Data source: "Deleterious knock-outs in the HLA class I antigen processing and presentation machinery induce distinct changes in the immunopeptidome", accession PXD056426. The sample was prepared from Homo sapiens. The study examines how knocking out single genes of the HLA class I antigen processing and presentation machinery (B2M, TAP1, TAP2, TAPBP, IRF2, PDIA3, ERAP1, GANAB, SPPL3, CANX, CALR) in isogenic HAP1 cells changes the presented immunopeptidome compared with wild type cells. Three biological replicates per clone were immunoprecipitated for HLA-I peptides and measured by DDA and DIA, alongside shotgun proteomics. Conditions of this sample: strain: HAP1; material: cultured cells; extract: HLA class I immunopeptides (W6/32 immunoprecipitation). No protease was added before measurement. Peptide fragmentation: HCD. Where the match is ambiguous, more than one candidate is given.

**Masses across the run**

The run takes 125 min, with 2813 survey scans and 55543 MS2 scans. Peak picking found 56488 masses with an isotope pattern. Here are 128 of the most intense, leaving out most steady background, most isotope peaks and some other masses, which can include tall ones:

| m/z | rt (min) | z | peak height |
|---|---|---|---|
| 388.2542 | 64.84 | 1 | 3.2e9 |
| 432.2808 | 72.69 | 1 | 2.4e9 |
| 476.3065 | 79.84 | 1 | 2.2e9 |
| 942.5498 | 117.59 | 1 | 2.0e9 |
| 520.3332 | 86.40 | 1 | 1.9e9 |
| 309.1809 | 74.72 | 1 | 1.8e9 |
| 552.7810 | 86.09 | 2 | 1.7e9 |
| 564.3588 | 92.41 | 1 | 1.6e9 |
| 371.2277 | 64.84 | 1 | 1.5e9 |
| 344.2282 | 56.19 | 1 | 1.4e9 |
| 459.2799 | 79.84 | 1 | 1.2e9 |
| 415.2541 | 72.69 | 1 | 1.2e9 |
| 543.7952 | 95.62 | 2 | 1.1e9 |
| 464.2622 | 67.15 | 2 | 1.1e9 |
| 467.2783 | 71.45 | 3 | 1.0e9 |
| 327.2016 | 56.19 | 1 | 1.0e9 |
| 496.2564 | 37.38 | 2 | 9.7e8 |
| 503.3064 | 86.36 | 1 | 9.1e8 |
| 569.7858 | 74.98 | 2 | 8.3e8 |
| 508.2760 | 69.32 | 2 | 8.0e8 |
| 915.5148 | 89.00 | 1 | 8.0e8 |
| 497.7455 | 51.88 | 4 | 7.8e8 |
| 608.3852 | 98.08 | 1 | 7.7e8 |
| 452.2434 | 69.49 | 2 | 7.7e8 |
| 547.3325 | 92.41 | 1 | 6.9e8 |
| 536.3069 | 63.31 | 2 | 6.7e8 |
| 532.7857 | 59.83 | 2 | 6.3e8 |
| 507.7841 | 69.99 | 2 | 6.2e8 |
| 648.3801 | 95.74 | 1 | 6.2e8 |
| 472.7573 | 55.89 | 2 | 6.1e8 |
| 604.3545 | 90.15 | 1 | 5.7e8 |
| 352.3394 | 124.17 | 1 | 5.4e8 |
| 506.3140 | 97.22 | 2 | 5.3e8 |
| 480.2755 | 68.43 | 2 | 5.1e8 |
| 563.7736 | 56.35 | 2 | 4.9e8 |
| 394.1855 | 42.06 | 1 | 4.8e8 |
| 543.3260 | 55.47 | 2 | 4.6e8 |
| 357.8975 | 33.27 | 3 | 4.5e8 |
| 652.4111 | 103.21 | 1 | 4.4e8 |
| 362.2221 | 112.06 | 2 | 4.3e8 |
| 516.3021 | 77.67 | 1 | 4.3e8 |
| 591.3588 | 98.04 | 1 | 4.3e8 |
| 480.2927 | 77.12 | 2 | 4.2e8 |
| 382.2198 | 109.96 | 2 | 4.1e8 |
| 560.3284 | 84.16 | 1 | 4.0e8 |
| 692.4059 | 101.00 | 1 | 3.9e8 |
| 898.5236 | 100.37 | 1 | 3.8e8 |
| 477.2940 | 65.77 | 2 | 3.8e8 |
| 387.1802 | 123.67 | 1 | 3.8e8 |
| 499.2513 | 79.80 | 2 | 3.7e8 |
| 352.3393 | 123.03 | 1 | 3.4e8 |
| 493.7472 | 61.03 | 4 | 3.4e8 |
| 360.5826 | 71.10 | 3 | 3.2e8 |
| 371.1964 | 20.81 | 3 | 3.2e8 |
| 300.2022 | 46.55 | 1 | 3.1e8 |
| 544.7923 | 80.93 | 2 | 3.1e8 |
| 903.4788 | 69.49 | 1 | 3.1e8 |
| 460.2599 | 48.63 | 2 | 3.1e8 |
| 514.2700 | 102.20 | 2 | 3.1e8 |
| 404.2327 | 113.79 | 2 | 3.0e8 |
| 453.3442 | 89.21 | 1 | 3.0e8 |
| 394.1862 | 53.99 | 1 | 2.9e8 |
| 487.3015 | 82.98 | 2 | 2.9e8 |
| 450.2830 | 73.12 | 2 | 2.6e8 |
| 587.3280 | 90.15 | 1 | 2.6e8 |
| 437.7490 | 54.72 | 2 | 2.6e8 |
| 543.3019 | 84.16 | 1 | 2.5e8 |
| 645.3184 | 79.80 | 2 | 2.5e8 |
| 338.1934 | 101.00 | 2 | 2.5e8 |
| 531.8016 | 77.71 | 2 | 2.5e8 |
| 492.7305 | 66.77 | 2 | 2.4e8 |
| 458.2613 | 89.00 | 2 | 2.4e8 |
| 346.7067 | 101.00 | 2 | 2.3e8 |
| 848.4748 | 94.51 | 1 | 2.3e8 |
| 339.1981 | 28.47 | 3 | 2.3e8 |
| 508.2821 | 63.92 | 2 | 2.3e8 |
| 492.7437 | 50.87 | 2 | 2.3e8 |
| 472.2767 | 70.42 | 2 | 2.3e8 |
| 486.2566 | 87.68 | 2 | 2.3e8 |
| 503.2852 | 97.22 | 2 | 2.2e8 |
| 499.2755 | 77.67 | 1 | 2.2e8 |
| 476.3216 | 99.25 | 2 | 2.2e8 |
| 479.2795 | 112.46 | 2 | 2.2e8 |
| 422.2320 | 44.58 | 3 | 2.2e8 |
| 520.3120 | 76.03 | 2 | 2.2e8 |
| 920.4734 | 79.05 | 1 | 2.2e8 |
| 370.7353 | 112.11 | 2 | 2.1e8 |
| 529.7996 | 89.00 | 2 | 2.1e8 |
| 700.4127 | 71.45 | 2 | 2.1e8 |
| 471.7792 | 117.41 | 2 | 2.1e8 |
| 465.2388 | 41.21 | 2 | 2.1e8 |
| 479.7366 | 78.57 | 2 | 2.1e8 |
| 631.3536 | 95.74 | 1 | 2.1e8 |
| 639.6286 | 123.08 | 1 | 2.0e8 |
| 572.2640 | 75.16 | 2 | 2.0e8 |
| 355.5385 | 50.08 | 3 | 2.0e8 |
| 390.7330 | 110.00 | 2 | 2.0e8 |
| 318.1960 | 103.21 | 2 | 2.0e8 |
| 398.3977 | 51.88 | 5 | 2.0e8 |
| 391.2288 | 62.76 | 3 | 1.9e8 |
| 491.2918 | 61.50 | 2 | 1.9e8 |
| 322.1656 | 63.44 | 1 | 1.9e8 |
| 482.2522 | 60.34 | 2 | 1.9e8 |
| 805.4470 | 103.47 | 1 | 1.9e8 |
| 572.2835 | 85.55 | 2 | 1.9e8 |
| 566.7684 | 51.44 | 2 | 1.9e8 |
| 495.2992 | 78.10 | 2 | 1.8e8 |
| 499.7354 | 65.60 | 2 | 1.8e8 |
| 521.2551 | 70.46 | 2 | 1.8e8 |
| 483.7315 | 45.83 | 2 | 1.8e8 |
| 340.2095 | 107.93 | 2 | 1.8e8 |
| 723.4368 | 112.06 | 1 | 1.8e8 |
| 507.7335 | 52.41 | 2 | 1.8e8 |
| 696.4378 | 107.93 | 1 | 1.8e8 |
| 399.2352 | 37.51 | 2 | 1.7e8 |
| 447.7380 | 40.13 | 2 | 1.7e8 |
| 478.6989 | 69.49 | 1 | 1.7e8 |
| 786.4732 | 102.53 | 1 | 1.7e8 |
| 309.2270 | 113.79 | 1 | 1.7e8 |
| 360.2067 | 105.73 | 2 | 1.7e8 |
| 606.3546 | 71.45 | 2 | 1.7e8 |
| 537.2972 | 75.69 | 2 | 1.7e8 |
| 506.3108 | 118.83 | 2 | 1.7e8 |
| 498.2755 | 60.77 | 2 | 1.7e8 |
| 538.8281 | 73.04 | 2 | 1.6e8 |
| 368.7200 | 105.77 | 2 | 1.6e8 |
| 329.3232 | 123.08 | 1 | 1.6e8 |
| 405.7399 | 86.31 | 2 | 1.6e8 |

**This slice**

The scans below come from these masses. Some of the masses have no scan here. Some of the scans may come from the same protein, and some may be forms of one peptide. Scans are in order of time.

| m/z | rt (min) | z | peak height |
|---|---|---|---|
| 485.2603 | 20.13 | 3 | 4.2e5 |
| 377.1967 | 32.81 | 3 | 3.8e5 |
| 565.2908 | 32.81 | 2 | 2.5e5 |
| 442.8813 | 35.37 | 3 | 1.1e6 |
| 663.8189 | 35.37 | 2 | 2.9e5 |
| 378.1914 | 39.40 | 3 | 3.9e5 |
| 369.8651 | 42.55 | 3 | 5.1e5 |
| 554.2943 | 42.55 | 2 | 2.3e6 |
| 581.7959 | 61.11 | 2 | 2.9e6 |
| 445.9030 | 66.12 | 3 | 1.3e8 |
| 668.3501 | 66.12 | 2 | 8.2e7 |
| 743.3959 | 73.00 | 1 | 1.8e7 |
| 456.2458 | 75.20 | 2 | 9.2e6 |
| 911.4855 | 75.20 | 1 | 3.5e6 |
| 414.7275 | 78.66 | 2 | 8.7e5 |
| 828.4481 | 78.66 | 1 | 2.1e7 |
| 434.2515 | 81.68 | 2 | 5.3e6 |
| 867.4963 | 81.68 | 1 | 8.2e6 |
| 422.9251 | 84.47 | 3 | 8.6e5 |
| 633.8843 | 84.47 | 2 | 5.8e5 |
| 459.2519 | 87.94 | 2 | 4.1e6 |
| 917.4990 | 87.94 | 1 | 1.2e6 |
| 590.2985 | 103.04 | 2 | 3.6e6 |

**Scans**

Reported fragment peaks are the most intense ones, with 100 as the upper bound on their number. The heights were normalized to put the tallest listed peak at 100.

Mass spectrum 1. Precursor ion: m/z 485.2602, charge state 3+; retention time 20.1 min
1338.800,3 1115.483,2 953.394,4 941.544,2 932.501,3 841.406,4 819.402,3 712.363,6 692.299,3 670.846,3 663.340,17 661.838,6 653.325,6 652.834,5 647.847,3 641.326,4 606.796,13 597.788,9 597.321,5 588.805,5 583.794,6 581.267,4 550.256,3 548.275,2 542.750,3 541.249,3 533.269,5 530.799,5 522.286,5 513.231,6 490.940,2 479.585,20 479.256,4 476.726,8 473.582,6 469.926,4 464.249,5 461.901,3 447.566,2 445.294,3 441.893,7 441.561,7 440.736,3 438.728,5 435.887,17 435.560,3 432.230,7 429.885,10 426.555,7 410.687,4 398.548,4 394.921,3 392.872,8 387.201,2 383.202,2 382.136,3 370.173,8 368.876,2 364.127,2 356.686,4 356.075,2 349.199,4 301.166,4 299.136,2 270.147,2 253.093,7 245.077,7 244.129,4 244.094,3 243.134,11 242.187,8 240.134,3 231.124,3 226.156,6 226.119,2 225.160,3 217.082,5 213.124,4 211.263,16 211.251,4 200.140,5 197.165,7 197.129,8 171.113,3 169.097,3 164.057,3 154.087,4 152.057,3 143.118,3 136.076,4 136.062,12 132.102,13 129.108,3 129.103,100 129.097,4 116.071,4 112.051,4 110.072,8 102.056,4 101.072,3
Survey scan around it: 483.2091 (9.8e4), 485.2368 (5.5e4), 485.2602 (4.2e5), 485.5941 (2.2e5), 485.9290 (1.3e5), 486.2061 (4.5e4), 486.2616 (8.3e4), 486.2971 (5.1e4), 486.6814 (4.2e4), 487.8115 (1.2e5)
Marked peaks: parent-NH3+++ (479.59), y11++ (663.34), y10++ (606.80), y1 (132.10), y2-H2O (243.13), y10-H2O++ (597.79), imm. H (110.07), y8-NH3++ (476.73), b2 (242.19), y6 (712.36), b11-NH3++ (653.33), y4 (513.23), b11++ (661.84), b9-H2O++ (530.80), b10++ (597.32), b10-NH3++ (588.81), b11-H2O++ (652.83), y5 (641.33), parent-H2O+++ (479.26), imm. E (102.06), y7 (841.41), y6++ (356.69), y9++ (542.75), b2-NH3 (225.16), imm. Q (101.07), int. HDE (382.14), int. HDE-H2O (364.13), b8 (941.54)
Putative IDs:
1) KLKDQEAKHDEL [confident]

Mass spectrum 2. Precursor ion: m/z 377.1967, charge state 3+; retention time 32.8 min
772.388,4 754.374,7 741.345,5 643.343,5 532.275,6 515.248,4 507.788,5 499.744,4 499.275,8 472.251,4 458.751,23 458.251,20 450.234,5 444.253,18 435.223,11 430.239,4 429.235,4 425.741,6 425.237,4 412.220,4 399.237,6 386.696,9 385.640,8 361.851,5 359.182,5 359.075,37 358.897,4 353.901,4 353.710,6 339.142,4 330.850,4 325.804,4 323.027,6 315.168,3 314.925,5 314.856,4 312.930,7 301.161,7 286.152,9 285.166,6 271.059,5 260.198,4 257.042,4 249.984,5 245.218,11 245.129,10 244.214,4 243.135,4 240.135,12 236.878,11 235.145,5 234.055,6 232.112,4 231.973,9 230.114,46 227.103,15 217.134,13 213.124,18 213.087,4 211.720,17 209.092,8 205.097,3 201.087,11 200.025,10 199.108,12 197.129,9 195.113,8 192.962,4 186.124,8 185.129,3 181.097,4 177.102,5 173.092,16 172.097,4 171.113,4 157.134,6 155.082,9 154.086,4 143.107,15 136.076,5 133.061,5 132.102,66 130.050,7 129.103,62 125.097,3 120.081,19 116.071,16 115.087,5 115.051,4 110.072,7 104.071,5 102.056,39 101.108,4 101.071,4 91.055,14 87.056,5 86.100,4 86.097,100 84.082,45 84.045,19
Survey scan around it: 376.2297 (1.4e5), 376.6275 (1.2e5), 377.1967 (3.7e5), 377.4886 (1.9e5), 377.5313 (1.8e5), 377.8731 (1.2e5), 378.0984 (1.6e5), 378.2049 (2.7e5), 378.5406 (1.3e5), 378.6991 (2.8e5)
Marked peaks: imm. L/I (86.10), y1 (132.10), imm. K-NH3 (84.08), imm. E (102.06), imm. E-H2O (84.05), b2-H2O (240.14), b8++ (435.22), b7++ (386.70), b7-H2O (754.37), b6 (643.34), a1 (101.11), b7 (772.39), b5 (515.25), int. GKEP (412.22), b9++ (499.74), y2-H2O (243.14), int. EGK (315.17)
Putative IDs:
1) KEAEGKEPEL [confident]

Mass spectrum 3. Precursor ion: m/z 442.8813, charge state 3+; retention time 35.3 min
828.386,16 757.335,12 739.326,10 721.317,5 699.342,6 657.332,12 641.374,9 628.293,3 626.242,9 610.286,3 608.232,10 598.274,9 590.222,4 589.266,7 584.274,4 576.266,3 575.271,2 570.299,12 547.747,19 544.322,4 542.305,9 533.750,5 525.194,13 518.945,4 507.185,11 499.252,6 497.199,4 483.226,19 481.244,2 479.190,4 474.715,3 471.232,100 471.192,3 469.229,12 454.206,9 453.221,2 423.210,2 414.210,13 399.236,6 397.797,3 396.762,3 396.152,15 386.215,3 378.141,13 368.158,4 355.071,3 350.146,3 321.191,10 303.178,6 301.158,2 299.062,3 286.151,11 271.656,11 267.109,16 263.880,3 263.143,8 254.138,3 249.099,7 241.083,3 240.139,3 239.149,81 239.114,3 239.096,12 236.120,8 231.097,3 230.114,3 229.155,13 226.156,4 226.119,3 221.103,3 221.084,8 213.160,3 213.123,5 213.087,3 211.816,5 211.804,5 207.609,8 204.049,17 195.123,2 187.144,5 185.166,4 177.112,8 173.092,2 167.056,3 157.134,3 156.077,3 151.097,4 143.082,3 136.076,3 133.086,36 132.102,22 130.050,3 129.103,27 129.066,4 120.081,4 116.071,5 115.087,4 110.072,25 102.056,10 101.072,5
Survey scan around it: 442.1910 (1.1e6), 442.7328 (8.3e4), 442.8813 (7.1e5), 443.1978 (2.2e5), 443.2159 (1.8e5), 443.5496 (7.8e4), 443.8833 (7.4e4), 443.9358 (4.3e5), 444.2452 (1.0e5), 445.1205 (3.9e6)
Marked peaks: b4 (471.23), imm. H (110.07), y1 (132.10), b9++ (547.75), b8++ (483.23), b7 (828.39), int. EEH (396.15), int. EEH-H2O (378.14), int. EEHE (525.19), b3 (414.21), b5 (570.30), y6 (757.34), b2 (286.15), y6-H2O (739.33), imm. E (102.06), b10++ (598.27), b4-NH3 (454.21), a5 (542.31), b3++ (207.61), b4++ (236.12), b10-H2O++ (589.27), y4 (499.25), b6 (699.34), imm. Q (101.07), int. HET (368.16), int. EHET (497.20), a3 (386.22), int. HET-H2O (350.15), y5 (628.29), y5-H2O (610.29), b8-NH3++ (474.72), y4-H2O (481.24), b4-H2O (453.22)
Putative IDs:
1) REQGVEEHETL [confident]

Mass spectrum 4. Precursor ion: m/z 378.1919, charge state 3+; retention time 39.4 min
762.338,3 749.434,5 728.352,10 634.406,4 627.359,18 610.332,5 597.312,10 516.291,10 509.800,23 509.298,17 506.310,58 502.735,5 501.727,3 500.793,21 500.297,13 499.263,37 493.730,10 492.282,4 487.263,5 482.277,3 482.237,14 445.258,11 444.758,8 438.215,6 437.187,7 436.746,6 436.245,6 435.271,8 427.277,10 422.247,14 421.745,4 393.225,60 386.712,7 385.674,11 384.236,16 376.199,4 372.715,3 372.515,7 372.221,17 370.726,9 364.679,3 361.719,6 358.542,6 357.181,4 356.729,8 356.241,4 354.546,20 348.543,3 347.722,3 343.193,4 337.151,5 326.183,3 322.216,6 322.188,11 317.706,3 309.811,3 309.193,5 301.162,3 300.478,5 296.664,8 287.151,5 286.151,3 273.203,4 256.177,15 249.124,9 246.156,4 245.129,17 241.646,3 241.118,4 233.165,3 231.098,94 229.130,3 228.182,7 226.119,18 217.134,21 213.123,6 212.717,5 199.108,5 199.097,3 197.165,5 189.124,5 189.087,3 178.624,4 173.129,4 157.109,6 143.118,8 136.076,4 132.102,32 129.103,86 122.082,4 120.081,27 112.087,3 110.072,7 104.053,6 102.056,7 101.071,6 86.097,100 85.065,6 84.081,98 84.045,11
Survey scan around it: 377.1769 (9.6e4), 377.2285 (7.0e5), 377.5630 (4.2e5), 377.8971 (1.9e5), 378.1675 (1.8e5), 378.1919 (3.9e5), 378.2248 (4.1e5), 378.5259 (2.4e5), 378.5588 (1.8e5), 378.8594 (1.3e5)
Marked peaks: imm. L/I (86.10), imm. K-NH3 (84.08), y1 (132.10), imm. F (120.08), imm. E-H2O (84.05), y8-H2O++ (493.73), y6 (728.35), y5 (597.31), imm. H (110.07), imm. E (102.06), parent-NH3+++ (372.52), y7++ (438.22), imm. M (104.05), y2 (189.12), y8++ (502.74), b2-NH3 (241.12), y6++ (364.68), imm. R-NH3 (112.09), y4++ (241.65), y3 (326.18)
Putative IDs:
1) KEFMDRHGI [confident]

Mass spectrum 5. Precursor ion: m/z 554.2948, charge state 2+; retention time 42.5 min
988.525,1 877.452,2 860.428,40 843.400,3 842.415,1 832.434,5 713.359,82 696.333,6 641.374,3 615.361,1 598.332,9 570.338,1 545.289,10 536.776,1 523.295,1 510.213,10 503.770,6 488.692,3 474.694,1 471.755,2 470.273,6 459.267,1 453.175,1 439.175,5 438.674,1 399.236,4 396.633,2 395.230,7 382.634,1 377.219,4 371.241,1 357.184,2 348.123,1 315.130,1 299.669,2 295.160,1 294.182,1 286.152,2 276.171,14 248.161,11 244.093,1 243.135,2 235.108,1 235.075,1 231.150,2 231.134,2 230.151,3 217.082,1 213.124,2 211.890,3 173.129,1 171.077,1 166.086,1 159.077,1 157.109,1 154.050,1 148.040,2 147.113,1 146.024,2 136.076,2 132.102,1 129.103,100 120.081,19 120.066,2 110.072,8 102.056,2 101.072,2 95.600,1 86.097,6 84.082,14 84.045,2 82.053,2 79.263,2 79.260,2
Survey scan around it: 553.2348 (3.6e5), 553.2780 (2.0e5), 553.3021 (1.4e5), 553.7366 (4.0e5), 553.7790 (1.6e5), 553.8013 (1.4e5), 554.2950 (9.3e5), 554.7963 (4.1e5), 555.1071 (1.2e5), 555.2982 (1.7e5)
Marked peaks: b6 (713.36), b7 (860.43), imm. F (120.08), imm. K-NH3 (84.08), int. FK (276.17), y2 (248.16), parent-H2O++ (545.29), b5 (598.33), y3 (395.23), imm. L/I (86.10), b4 (470.27), b6-NH3 (696.33), a7 (832.43), b3 (399.24), y3-H2O (377.22), b7-NH3 (843.40), y2-H2O (230.15), y2-NH3 (231.13), b5++ (299.67), imm. E-H2O (84.05), y1 (120.07), imm. Q (101.07), b6++ (357.18), b2 (286.15), y1-H2O (102.06), int. EI (243.14), int. AQD (315.13), a5 (570.34), b8 (988.53), int. QD (244.09), a3 (371.24), b7-H2O (842.42)
Putative IDs:
1) REIAQDFKT [confident]

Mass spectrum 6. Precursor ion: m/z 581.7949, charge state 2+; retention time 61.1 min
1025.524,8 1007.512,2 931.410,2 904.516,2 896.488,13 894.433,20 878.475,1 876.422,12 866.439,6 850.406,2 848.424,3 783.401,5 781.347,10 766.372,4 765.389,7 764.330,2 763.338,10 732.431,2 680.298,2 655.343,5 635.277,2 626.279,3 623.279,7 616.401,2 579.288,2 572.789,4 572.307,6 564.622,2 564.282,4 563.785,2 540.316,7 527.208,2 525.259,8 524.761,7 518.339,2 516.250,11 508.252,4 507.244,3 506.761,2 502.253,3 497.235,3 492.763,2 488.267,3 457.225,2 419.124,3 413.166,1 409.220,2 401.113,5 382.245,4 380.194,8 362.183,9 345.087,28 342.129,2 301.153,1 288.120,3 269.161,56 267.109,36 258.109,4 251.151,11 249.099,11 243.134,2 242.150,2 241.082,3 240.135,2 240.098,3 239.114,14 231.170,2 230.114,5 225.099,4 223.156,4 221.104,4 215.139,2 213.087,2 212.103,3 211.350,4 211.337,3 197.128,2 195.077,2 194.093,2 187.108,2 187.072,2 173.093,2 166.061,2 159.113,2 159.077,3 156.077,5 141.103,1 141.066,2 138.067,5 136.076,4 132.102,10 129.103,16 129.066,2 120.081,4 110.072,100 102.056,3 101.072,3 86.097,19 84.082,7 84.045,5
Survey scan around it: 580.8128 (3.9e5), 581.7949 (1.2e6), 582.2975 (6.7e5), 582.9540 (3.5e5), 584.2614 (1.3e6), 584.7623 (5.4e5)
Marked peaks: imm. H (110.07), y2 (269.16), b2 (267.11), b8 (894.43), imm. L/I (86.10), a2 (239.11), y8 (896.49), b8-H2O (876.42), b9++ (516.25), b2-H2O (249.10), y2-H2O (251.15), b7-H2O (763.34), y1 (132.10), b7 (781.35), b3-H2O (362.18), y9 (1025.52), b3 (380.19), b5 (623.28), y5 (540.32), y7-H2O (765.39), a8 (866.44), imm. E-H2O (84.05), y7 (783.40), y6 (655.34), b4 (508.25), y3 (382.25), y7-NH3 (766.37), parent-H2O++ (572.79), imm. E (102.06), imm. Q (101.07), int. GT (159.08), b9-H2O++ (507.24), b6 (680.30), int. EI (243.13), y9-H2O (1007.51), int. TI-H2O (197.13), int. TI (215.14), b7-NH3 (764.33), int. GTIH (409.22), int. GT-H2O (141.07), int. IQ (242.15), y8-H2O (878.48)
Putative IDs:
1) HEIQDGTIHL [confident]

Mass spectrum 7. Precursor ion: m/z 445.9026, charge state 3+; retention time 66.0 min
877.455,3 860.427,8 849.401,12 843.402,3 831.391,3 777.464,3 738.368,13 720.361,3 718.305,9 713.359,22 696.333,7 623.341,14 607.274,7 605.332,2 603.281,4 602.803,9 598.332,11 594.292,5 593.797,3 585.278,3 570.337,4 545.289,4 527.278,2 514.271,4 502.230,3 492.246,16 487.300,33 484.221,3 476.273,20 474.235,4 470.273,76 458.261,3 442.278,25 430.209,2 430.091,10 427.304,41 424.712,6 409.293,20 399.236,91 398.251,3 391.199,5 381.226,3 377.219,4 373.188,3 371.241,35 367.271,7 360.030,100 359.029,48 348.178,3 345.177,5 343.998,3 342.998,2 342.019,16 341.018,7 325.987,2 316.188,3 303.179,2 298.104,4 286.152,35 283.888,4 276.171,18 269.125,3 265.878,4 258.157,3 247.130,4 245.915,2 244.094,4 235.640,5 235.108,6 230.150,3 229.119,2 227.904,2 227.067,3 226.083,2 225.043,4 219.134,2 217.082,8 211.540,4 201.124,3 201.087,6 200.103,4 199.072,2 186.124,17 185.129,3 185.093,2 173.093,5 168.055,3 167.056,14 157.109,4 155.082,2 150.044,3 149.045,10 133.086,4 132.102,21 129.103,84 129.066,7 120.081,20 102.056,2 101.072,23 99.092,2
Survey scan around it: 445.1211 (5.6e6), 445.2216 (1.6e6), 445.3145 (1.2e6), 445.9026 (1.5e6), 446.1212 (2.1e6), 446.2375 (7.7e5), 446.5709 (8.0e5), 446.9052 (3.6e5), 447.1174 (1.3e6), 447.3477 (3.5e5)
Compared with scan 5, this peptide measures about 228.11 Da heavier. The peaks in common include scan 5's b2, b3, b4, b5, b6 and b7. Moved by the same mass: scan 5's y1 to 348.18 (y3 here), y2 to 476.27 (y4 here), y3 to 623.34 (y5 here).
Marked peaks: b3 (399.24), b4 (470.27), a3 (371.24), b2 (286.15), a4 (442.28), imm. Q (101.07), b6 (713.36), y1 (132.10), y4 (476.27), imm. F (120.08), int. DFKT (492.25), y5 (623.34), y6 (738.37), y7-NH3 (849.40), b5 (598.33), b10++ (602.80), b7 (860.43), b6-NH3 (696.33), y7-H2O++ (424.71), b4++ (235.64), int. KTD (345.18), int. DFK (391.20), b10-NH3++ (594.29), y2 (247.13), int. FKT (377.22), a5 (570.34), b9++ (545.29), y3 (348.18), b10-H2O++ (593.80), y4-H2O (458.26), a2 (258.16), b3-H2O (381.23), b2-NH3 (269.13), b7-NH3 (843.40), y6-H2O (720.36), imm. E (102.06), y5-H2O (605.33), y2-H2O (229.12)
Putative IDs:
1) REIAQDFKTDL [confident]

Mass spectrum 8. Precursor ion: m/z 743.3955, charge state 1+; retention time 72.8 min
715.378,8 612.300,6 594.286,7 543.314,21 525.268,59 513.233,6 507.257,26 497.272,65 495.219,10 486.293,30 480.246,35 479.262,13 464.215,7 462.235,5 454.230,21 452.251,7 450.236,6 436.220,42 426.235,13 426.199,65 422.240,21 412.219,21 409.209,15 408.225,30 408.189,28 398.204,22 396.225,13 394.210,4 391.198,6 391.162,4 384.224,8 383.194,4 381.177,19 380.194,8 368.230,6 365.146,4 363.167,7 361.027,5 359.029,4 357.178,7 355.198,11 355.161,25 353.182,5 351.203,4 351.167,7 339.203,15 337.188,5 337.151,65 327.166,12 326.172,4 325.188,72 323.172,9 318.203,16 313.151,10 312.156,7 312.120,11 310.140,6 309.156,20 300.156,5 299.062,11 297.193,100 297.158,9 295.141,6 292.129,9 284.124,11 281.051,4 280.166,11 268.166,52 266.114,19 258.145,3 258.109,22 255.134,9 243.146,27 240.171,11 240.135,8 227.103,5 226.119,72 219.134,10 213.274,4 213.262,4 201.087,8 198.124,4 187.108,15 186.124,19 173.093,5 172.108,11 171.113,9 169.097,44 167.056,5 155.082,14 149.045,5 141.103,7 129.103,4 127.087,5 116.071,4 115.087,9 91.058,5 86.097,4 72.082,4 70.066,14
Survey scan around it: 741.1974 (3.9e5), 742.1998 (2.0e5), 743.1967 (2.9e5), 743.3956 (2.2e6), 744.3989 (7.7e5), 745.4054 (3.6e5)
Marked peaks: int. GPA (226.12), int. GPAV (325.19), b4-H2O (337.15), b5 (426.20), a6 (497.27), b6 (525.27), int. PAV (268.17), y5 (486.29), b5-H2O (408.19), b6-H2O (507.26), b4 (355.16), b3 (258.11), a5 (398.20), y6 (543.31), int. EGP-H2O (266.11), y3 (318.20), imm. P (70.07), a4 (327.17), int. PAVS (355.20), int. EGP (284.12), y2 (219.13), b2 (201.09), int. AVS-H2O (240.14), b7-H2O (594.29), b7 (612.30), a2 (173.09), imm. V (72.08), imm. L/I (86.10), int. AVS (258.15)
Putative IDs:
1) AEGPAVSL [leaning]
2) EAGPAVLS [doubtful]
The evidence is split between these peptides.

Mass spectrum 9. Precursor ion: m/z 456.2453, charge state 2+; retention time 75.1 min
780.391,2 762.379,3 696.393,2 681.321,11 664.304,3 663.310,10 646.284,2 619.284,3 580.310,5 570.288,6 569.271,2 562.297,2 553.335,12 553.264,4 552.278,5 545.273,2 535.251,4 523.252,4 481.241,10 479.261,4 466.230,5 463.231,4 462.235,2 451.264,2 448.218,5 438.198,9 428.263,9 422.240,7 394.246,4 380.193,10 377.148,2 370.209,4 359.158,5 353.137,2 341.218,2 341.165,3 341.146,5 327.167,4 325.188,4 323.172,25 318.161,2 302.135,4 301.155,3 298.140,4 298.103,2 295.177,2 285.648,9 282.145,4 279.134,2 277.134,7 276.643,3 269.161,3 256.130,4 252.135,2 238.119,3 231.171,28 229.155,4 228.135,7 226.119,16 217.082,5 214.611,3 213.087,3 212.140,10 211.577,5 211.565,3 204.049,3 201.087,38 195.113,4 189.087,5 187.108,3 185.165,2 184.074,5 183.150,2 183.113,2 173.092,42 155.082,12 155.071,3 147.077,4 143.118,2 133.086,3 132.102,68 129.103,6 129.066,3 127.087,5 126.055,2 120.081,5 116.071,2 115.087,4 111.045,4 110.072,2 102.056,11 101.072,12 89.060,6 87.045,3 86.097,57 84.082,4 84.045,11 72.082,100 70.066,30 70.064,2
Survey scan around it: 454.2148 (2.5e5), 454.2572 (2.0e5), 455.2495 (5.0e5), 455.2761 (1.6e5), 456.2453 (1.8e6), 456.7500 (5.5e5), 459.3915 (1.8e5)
Marked peaks: imm. V (72.08), y1 (132.10), imm. L/I (86.10), a2 (173.09), b2 (201.09), imm. P (70.07), y2 (231.17), int. PPQ (323.17), int. PQ (226.12), y5 (553.34), int. GP (155.08), imm. Q (101.07), b7 (681.32), imm. E (102.06), imm. E-H2O (84.05), int. GPPQ (380.19), b7-H2O (663.31), b5-H2O (438.20), int. QV (228.14), int. PPQV (422.24), b4-H2O (341.15), b4 (359.16), int. GP-CO (127.09), int. PQV (325.19), b6-H2O (535.25), b6 (553.26), int. PP (195.11), b3 (302.14), int. TGP (256.13), int. TGP-H2O (238.12), b8-H2O (762.38), int. GPP (252.14), b8 (780.39), y3-H2O (341.22)
Putative IDs:
1) AETGPPQVL [confident]

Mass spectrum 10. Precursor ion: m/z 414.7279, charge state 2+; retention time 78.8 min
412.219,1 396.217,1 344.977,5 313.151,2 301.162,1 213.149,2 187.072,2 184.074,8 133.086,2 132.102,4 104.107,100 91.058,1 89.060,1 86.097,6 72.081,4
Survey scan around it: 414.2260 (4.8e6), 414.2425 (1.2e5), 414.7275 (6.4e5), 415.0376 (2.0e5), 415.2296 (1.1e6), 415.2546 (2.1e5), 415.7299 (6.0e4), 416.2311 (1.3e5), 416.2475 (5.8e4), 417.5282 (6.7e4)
Marked peaks: imm. L/I (86.10), y1 (132.10), imm. V (72.08), b2 (187.07)
Putative IDs:
1) GEVPGSAVL [fairly confident]

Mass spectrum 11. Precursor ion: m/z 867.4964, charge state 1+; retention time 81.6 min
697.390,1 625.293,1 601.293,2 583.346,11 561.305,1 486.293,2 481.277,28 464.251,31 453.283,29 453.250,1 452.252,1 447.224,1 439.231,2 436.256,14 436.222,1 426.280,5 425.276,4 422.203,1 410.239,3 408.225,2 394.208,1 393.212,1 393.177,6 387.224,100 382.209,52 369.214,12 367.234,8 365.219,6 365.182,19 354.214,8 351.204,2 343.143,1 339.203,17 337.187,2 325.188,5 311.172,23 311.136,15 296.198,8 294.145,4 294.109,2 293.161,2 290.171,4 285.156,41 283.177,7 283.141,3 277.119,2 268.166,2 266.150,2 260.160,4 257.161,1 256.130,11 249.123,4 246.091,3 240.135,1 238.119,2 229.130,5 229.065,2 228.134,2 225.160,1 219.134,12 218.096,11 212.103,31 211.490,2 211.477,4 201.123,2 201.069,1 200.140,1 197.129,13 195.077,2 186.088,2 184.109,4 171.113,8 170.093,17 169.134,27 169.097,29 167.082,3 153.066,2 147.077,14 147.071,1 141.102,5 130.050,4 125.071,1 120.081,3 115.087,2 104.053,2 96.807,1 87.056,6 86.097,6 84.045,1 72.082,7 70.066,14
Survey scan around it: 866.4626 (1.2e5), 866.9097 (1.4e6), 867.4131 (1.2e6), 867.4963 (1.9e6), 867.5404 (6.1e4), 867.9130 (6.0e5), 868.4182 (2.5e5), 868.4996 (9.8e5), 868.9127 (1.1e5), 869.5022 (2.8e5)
Marked peaks: y4 (387.22), b4 (382.21), b3 (285.16), int. NP (212.10), b5-NH3 (464.25), int. PA (169.10), a5 (453.28), b5 (481.28), int. PV-CO (169.13), int. NPV (311.17), b4-NH3 (365.18), imm. P (70.07), int. PV (197.13), y4-H2O (369.21), y2 (219.13), y6 (583.35), int. PAS (256.13), a4 (354.21), b2 (171.11), imm. V (72.08), imm. N (87.06), int. PVPA (365.22), imm. L/I (86.10), int. PA-CO (141.10), int. NP-CO (184.11), y3 (290.17), int. ANP (283.14), y2-H2O (201.12), int. PAS-H2O (238.12), y5 (486.29), int. AN (186.09), int. VPA (268.17), int. NPVP (408.23), a3 (257.16), y7 (697.39), int. PVPAS (452.25), b6-NH3 (561.31)
Putative IDs:
1) VANPVPASL [confident]

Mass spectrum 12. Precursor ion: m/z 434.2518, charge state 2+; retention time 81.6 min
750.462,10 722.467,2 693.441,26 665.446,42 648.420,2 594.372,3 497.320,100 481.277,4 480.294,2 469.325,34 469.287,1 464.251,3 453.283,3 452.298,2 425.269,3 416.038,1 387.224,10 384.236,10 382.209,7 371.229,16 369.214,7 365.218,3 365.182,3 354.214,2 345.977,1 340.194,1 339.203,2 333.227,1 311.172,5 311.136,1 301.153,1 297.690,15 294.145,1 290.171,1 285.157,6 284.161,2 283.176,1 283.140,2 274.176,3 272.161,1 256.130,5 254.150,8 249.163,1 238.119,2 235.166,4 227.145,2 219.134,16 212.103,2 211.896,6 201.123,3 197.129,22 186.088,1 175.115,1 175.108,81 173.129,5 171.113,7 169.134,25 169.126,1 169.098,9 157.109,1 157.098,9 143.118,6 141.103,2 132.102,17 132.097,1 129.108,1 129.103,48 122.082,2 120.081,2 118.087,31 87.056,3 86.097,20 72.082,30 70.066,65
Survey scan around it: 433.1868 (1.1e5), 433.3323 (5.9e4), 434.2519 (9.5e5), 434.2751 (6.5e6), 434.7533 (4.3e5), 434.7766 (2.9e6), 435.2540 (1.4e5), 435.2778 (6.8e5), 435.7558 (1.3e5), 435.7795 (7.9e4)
The same neutral mass as scan 11, in a different charge state and at about the same time. Recurring here: scan 11's b2, b3, b4, b5, y2, y3 and y4.
Marked peaks: imm. P (70.07), imm. V (72.08), imm. L/I (86.10), y1 (132.10), y2 (219.13), y4 (387.22), y4-H2O (369.21), b4 (382.21), b2 (171.11), b3 (285.16), a2 (143.12), int. NPV (311.17), int. PAS (256.13), b5 (481.28), y2-H2O (201.12), a5 (453.28), imm. N (87.06), b4-NH3 (365.18), b5-NH3 (464.25), int. PVPA (365.22), int. PAS-H2O (238.12), a4 (354.21), int. ANP (283.14), y3 (290.17), y3-H2O (272.16)
Putative IDs:
1) VANPVPASL [confident]

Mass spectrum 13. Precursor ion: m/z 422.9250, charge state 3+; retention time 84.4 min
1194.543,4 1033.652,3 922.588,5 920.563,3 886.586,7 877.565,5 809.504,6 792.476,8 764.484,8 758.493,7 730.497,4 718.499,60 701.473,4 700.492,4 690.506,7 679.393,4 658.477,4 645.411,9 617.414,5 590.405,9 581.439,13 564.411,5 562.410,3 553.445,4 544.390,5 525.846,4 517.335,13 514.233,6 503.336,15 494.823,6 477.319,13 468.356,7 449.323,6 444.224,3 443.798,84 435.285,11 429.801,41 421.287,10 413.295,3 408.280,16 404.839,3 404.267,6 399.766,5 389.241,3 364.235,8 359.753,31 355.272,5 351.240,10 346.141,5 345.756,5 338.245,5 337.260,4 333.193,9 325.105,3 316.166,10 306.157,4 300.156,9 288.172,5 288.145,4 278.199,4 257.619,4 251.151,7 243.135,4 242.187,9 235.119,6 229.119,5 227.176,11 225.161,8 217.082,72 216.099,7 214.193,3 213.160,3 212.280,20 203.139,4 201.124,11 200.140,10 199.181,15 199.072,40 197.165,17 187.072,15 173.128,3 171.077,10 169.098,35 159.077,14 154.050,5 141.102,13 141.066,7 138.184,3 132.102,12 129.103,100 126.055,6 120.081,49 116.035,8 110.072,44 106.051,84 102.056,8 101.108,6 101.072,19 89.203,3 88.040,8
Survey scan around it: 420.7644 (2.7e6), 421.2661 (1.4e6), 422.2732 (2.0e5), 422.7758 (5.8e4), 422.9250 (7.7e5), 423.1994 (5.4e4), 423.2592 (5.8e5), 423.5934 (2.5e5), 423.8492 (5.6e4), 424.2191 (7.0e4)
Marked peaks: y1 (106.05), b8++ (443.80), y2-NH3 (217.08), b6 (718.50), imm. F (120.08), imm. H (110.07), int. PA (169.10), b6++ (359.75), imm. Q (101.07), b7++ (408.28), int. LL-CO (199.18), b9++ (517.34), int. PA-CO (141.10), b5 (581.44), int. LLLH (477.32), int. LL (227.18), b8-NH3++ (435.29), int. PAF (316.17), b6-NH3++ (351.24), b2 (242.19), y1-H2O (88.04), b2-NH3 (225.16), int. LLH (364.24), y2-H2O (216.10), int. LH (251.15), a6 (690.51), b8 (886.59), b4 (468.36), int. HP (235.12), a1 (101.11), b7-NH3++ (399.77), b3-NH3 (338.25), b3 (355.27), b5-NH3 (564.41), b3-H2O (337.26), a5 (553.45), int. HPA (306.16), b6-NH3 (701.47), b6-H2O (700.49), b9 (1033.65), a2 (214.19), int. PAFQ (444.22)
Putative IDs:
1) KLLLLHPAFQS [confident]

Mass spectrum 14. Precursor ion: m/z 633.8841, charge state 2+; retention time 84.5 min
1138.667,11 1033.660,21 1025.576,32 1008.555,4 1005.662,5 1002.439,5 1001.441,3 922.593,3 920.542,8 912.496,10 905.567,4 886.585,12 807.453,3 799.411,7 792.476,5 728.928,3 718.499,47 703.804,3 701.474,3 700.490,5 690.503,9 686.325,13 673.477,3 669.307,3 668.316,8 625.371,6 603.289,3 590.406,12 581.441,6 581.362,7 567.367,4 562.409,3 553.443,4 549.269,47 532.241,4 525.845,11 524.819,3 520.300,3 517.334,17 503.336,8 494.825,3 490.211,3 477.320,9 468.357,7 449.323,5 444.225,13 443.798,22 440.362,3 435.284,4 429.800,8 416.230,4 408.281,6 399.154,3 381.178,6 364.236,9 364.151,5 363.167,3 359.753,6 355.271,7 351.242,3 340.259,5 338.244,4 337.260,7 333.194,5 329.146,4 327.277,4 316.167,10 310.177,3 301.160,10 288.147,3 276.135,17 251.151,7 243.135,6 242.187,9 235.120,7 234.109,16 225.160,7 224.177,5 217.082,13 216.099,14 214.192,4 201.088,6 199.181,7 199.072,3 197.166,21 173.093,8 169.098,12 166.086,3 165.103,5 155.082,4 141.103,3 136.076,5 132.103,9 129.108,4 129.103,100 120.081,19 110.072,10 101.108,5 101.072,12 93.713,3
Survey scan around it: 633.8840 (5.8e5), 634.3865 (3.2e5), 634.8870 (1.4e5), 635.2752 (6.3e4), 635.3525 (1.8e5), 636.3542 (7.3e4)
The same neutral mass as scan 13, at another charge and at about the same time. The peaks in common include that scan's b5, b6, b6++, b7++, b8, b8++, b9 and b9++.
Marked peaks: b6 (718.50), y5 (549.27), y9 (1025.58), b8++ (443.80), b9 (1033.66), imm. F (120.08), int. FQ (276.14), b9++ (517.33), y2 (234.11), y2-H2O (216.10), int. PAFQ (444.23), y2-NH3 (217.08), y6 (686.33), b8 (886.59), imm. Q (101.07), int. PA (169.10), y10 (1138.67), y8 (912.50), imm. H (110.07), int. PAF (316.17), int. LLLH (477.32), int. LLH (364.24), a6 (690.50), b2 (242.19), y6-H2O (668.32), b10++ (581.36), int. HP (235.12), int. LH (251.15), y7 (799.41), b3 (355.27), b4 (468.36), b2-NH3 (225.16), b3-H2O (337.26), b7++ (408.28), y3 (381.18), b5 (581.44), parent-NH3++ (625.37), b6++ (359.75), b6-H2O (700.49), y3-NH3 (364.15), a9 (1005.66), int. LLL (340.26), b2-H2O (224.18), a1 (101.11), y5-NH3 (532.24), a3 (327.28), b8-NH3++ (435.28), b3-NH3 (338.24), y9-NH3 (1008.56), a2 (214.19), a5 (553.44), y3-H2O (363.17), a4 (440.36), y6-NH3 (669.31), int. PA-CO (141.10), b6-NH3 (701.47), b6-NH3++ (351.24)
Putative IDs:
1) KLLLLHPAFQS [confident]

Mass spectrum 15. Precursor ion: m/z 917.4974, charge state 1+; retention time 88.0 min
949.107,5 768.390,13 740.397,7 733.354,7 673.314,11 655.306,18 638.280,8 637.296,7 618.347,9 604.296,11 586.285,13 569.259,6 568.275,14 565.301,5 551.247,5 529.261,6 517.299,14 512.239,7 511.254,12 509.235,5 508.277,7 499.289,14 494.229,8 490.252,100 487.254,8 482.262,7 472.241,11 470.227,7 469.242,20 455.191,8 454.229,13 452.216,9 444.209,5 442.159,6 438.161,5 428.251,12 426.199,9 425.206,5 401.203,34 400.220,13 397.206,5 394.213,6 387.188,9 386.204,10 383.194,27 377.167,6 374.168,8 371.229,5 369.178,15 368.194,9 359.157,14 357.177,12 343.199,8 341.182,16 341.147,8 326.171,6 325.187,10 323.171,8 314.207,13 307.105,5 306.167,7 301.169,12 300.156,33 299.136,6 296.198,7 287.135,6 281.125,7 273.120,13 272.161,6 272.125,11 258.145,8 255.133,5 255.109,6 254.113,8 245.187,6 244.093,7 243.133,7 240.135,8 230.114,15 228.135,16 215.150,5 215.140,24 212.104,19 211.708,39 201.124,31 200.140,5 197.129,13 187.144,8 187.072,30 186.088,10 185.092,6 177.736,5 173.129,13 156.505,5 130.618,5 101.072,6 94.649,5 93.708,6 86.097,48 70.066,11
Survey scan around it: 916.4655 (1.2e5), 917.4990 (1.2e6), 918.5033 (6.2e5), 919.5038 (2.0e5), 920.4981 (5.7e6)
Marked peaks: imm. L/I (86.10), b4 (401.20), b3 (300.16), b2 (187.07), b4-H2O (383.19), b7-H2O (655.31), y5 (517.30), b6-H2O (568.28), y5-H2O (499.29), b8-H2O (768.39), int. QGS (273.12), b6 (586.29), y3-H2O (314.21), int. LTQG (400.22), b5-H2O (511.25), int. ELTQ (472.24), b7 (673.31), int. QGSL (386.20), int. LTQ-H2O (325.19), y6 (618.35), int. LTQ (343.20), int. GSL (258.15), int. TQGS (374.17), int. GSL-H2O (240.14), b5-NH3 (512.24), b6-NH3 (569.26), a3 (272.16), int. TQG (287.14), y2 (245.19), b5 (529.26), imm. Q (101.07), int. QGS-H2O (255.11), y4-H2O (371.23)
Putative IDs:
1) GELTQGSLL [confident]

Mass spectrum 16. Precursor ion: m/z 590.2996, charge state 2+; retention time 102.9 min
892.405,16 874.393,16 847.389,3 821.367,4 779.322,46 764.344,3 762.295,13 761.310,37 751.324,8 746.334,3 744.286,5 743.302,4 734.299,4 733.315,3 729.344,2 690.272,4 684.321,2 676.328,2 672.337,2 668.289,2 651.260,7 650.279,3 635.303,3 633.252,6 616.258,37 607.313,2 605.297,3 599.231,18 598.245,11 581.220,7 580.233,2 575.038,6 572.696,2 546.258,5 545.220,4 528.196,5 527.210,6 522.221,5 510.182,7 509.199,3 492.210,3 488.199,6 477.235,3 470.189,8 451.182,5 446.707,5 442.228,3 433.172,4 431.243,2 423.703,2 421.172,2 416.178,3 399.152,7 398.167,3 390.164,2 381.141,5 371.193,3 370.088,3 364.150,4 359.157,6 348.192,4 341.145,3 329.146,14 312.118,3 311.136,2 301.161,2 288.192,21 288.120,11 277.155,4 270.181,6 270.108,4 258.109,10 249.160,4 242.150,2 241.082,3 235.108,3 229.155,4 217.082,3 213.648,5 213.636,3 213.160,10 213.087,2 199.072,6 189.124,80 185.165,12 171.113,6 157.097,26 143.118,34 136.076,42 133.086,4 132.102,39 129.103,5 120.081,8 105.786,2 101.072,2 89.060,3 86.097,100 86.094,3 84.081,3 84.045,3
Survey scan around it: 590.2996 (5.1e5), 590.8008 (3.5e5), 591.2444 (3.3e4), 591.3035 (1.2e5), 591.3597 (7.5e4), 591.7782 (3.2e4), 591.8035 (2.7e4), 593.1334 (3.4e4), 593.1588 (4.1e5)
Marked peaks: imm. L/I (86.10), y2 (189.12), b7 (779.32), imm. Y (136.08), y1 (132.10), b7-H2O (761.31), b6 (616.26), int. VG (157.10), y3 (288.19), b6-NH3 (599.23), b8 (892.41), b8-H2O (874.39), b3 (329.15), b7-NH3 (762.30), int. LV-CO (185.17), b6-H2O (598.25), int. EAS (288.12), int. LV (213.16), b2 (258.11), a7 (751.32), b4-NH3 (399.15), y3-H2O (270.18), y2-H2O (171.11), int. ASEA (359.16), b5-H2O (527.21), int. SE-H2O (199.07), b5-NH3 (528.20), int. VG-CO (129.10), int. SEAY (451.18), int. YL (277.16), int. YL-CO (249.16), b5 (545.22), int. AYL (348.19), int. EAS-H2O (270.11), int. EAY (364.15), b2-NH3 (241.08), int. EAYL (477.24), int. AY (235.11), b4-H2O (398.17), imm. E-H2O (84.05), int. SE (217.08), b4 (416.18), b3-NH3 (312.12), b3-H2O (311.14), a1 (101.07)
Putative IDs:
1) QEASEAYLVGL [confident]

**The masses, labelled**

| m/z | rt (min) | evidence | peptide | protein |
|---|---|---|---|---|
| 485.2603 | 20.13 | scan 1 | KLKDQEAKHDEL | FKBP9 |
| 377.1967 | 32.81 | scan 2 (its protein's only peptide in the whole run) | KEAEGKEPEL | IQCB1 (rests on one peptide) |
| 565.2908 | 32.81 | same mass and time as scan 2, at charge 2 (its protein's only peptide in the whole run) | KEAEGKEPEL | IQCB1 (rests on one peptide) |
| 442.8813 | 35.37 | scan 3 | REQGVEEHETL | TLN1 |
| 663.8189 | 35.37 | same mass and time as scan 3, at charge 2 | REQGVEEHETL | TLN1 |
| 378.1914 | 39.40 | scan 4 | KEFMDRHGI | GART |
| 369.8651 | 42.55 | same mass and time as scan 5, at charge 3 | REIAQDFKT | H3-3A (or a close relative) |
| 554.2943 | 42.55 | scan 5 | REIAQDFKT | H3-3A (or a close relative) |
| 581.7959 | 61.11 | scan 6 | HEIQDGTIHL | KMT2E |
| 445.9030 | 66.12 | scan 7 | REIAQDFKTDL | H3-3A (or a close relative) |
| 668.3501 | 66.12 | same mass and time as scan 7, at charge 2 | REIAQDFKTDL | H3-3A (or a close relative) |
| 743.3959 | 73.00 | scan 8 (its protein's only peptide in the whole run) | AEGPAVSL (uncertain) | DENND11, if the peptide is right (rests on one peptide) |
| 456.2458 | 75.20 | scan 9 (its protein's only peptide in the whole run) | AETGPPQVL | PRRT2 (rests on one peptide) |
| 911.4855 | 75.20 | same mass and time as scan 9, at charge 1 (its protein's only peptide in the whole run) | AETGPPQVL | PRRT2 (rests on one peptide) |
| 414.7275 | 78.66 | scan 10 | GEVPGSAVL | FKBP9 (or a close relative) |
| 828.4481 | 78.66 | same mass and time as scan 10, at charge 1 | GEVPGSAVL | FKBP9 (or a close relative) |
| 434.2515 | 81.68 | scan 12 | VANPVPASL | BCORL1 |
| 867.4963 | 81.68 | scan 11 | VANPVPASL | BCORL1 |
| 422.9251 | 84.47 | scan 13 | KLLLLHPAFQS | SLC39A14 |
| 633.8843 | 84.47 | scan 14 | KLLLLHPAFQS | SLC39A14 |
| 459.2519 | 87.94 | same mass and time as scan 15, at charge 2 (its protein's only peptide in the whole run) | GELTQGSLL | TAP2 (rests on one peptide) |
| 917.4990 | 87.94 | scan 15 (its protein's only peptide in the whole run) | GELTQGSLL | TAP2 (rests on one peptide) |
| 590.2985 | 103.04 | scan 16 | QEASEAYLVGL | H3-3A (or a close relative) |

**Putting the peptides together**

- Scans 1 and 10: 2 peptides of Peptidyl-prolyl cis-trans isomerase FKBP9 (FKBP9, O95302). These scans cover residues 459-467 and 559-570 of its 570 residues. 1 of the peptides could also come from a close relative.
- Scans 5, 7 and 16: 3 peptides of Histone H3.3 (H3-3A, P84243). These scans cover residues 73-83 and 94-104 of its 136 residues. Each could also come from a close relative.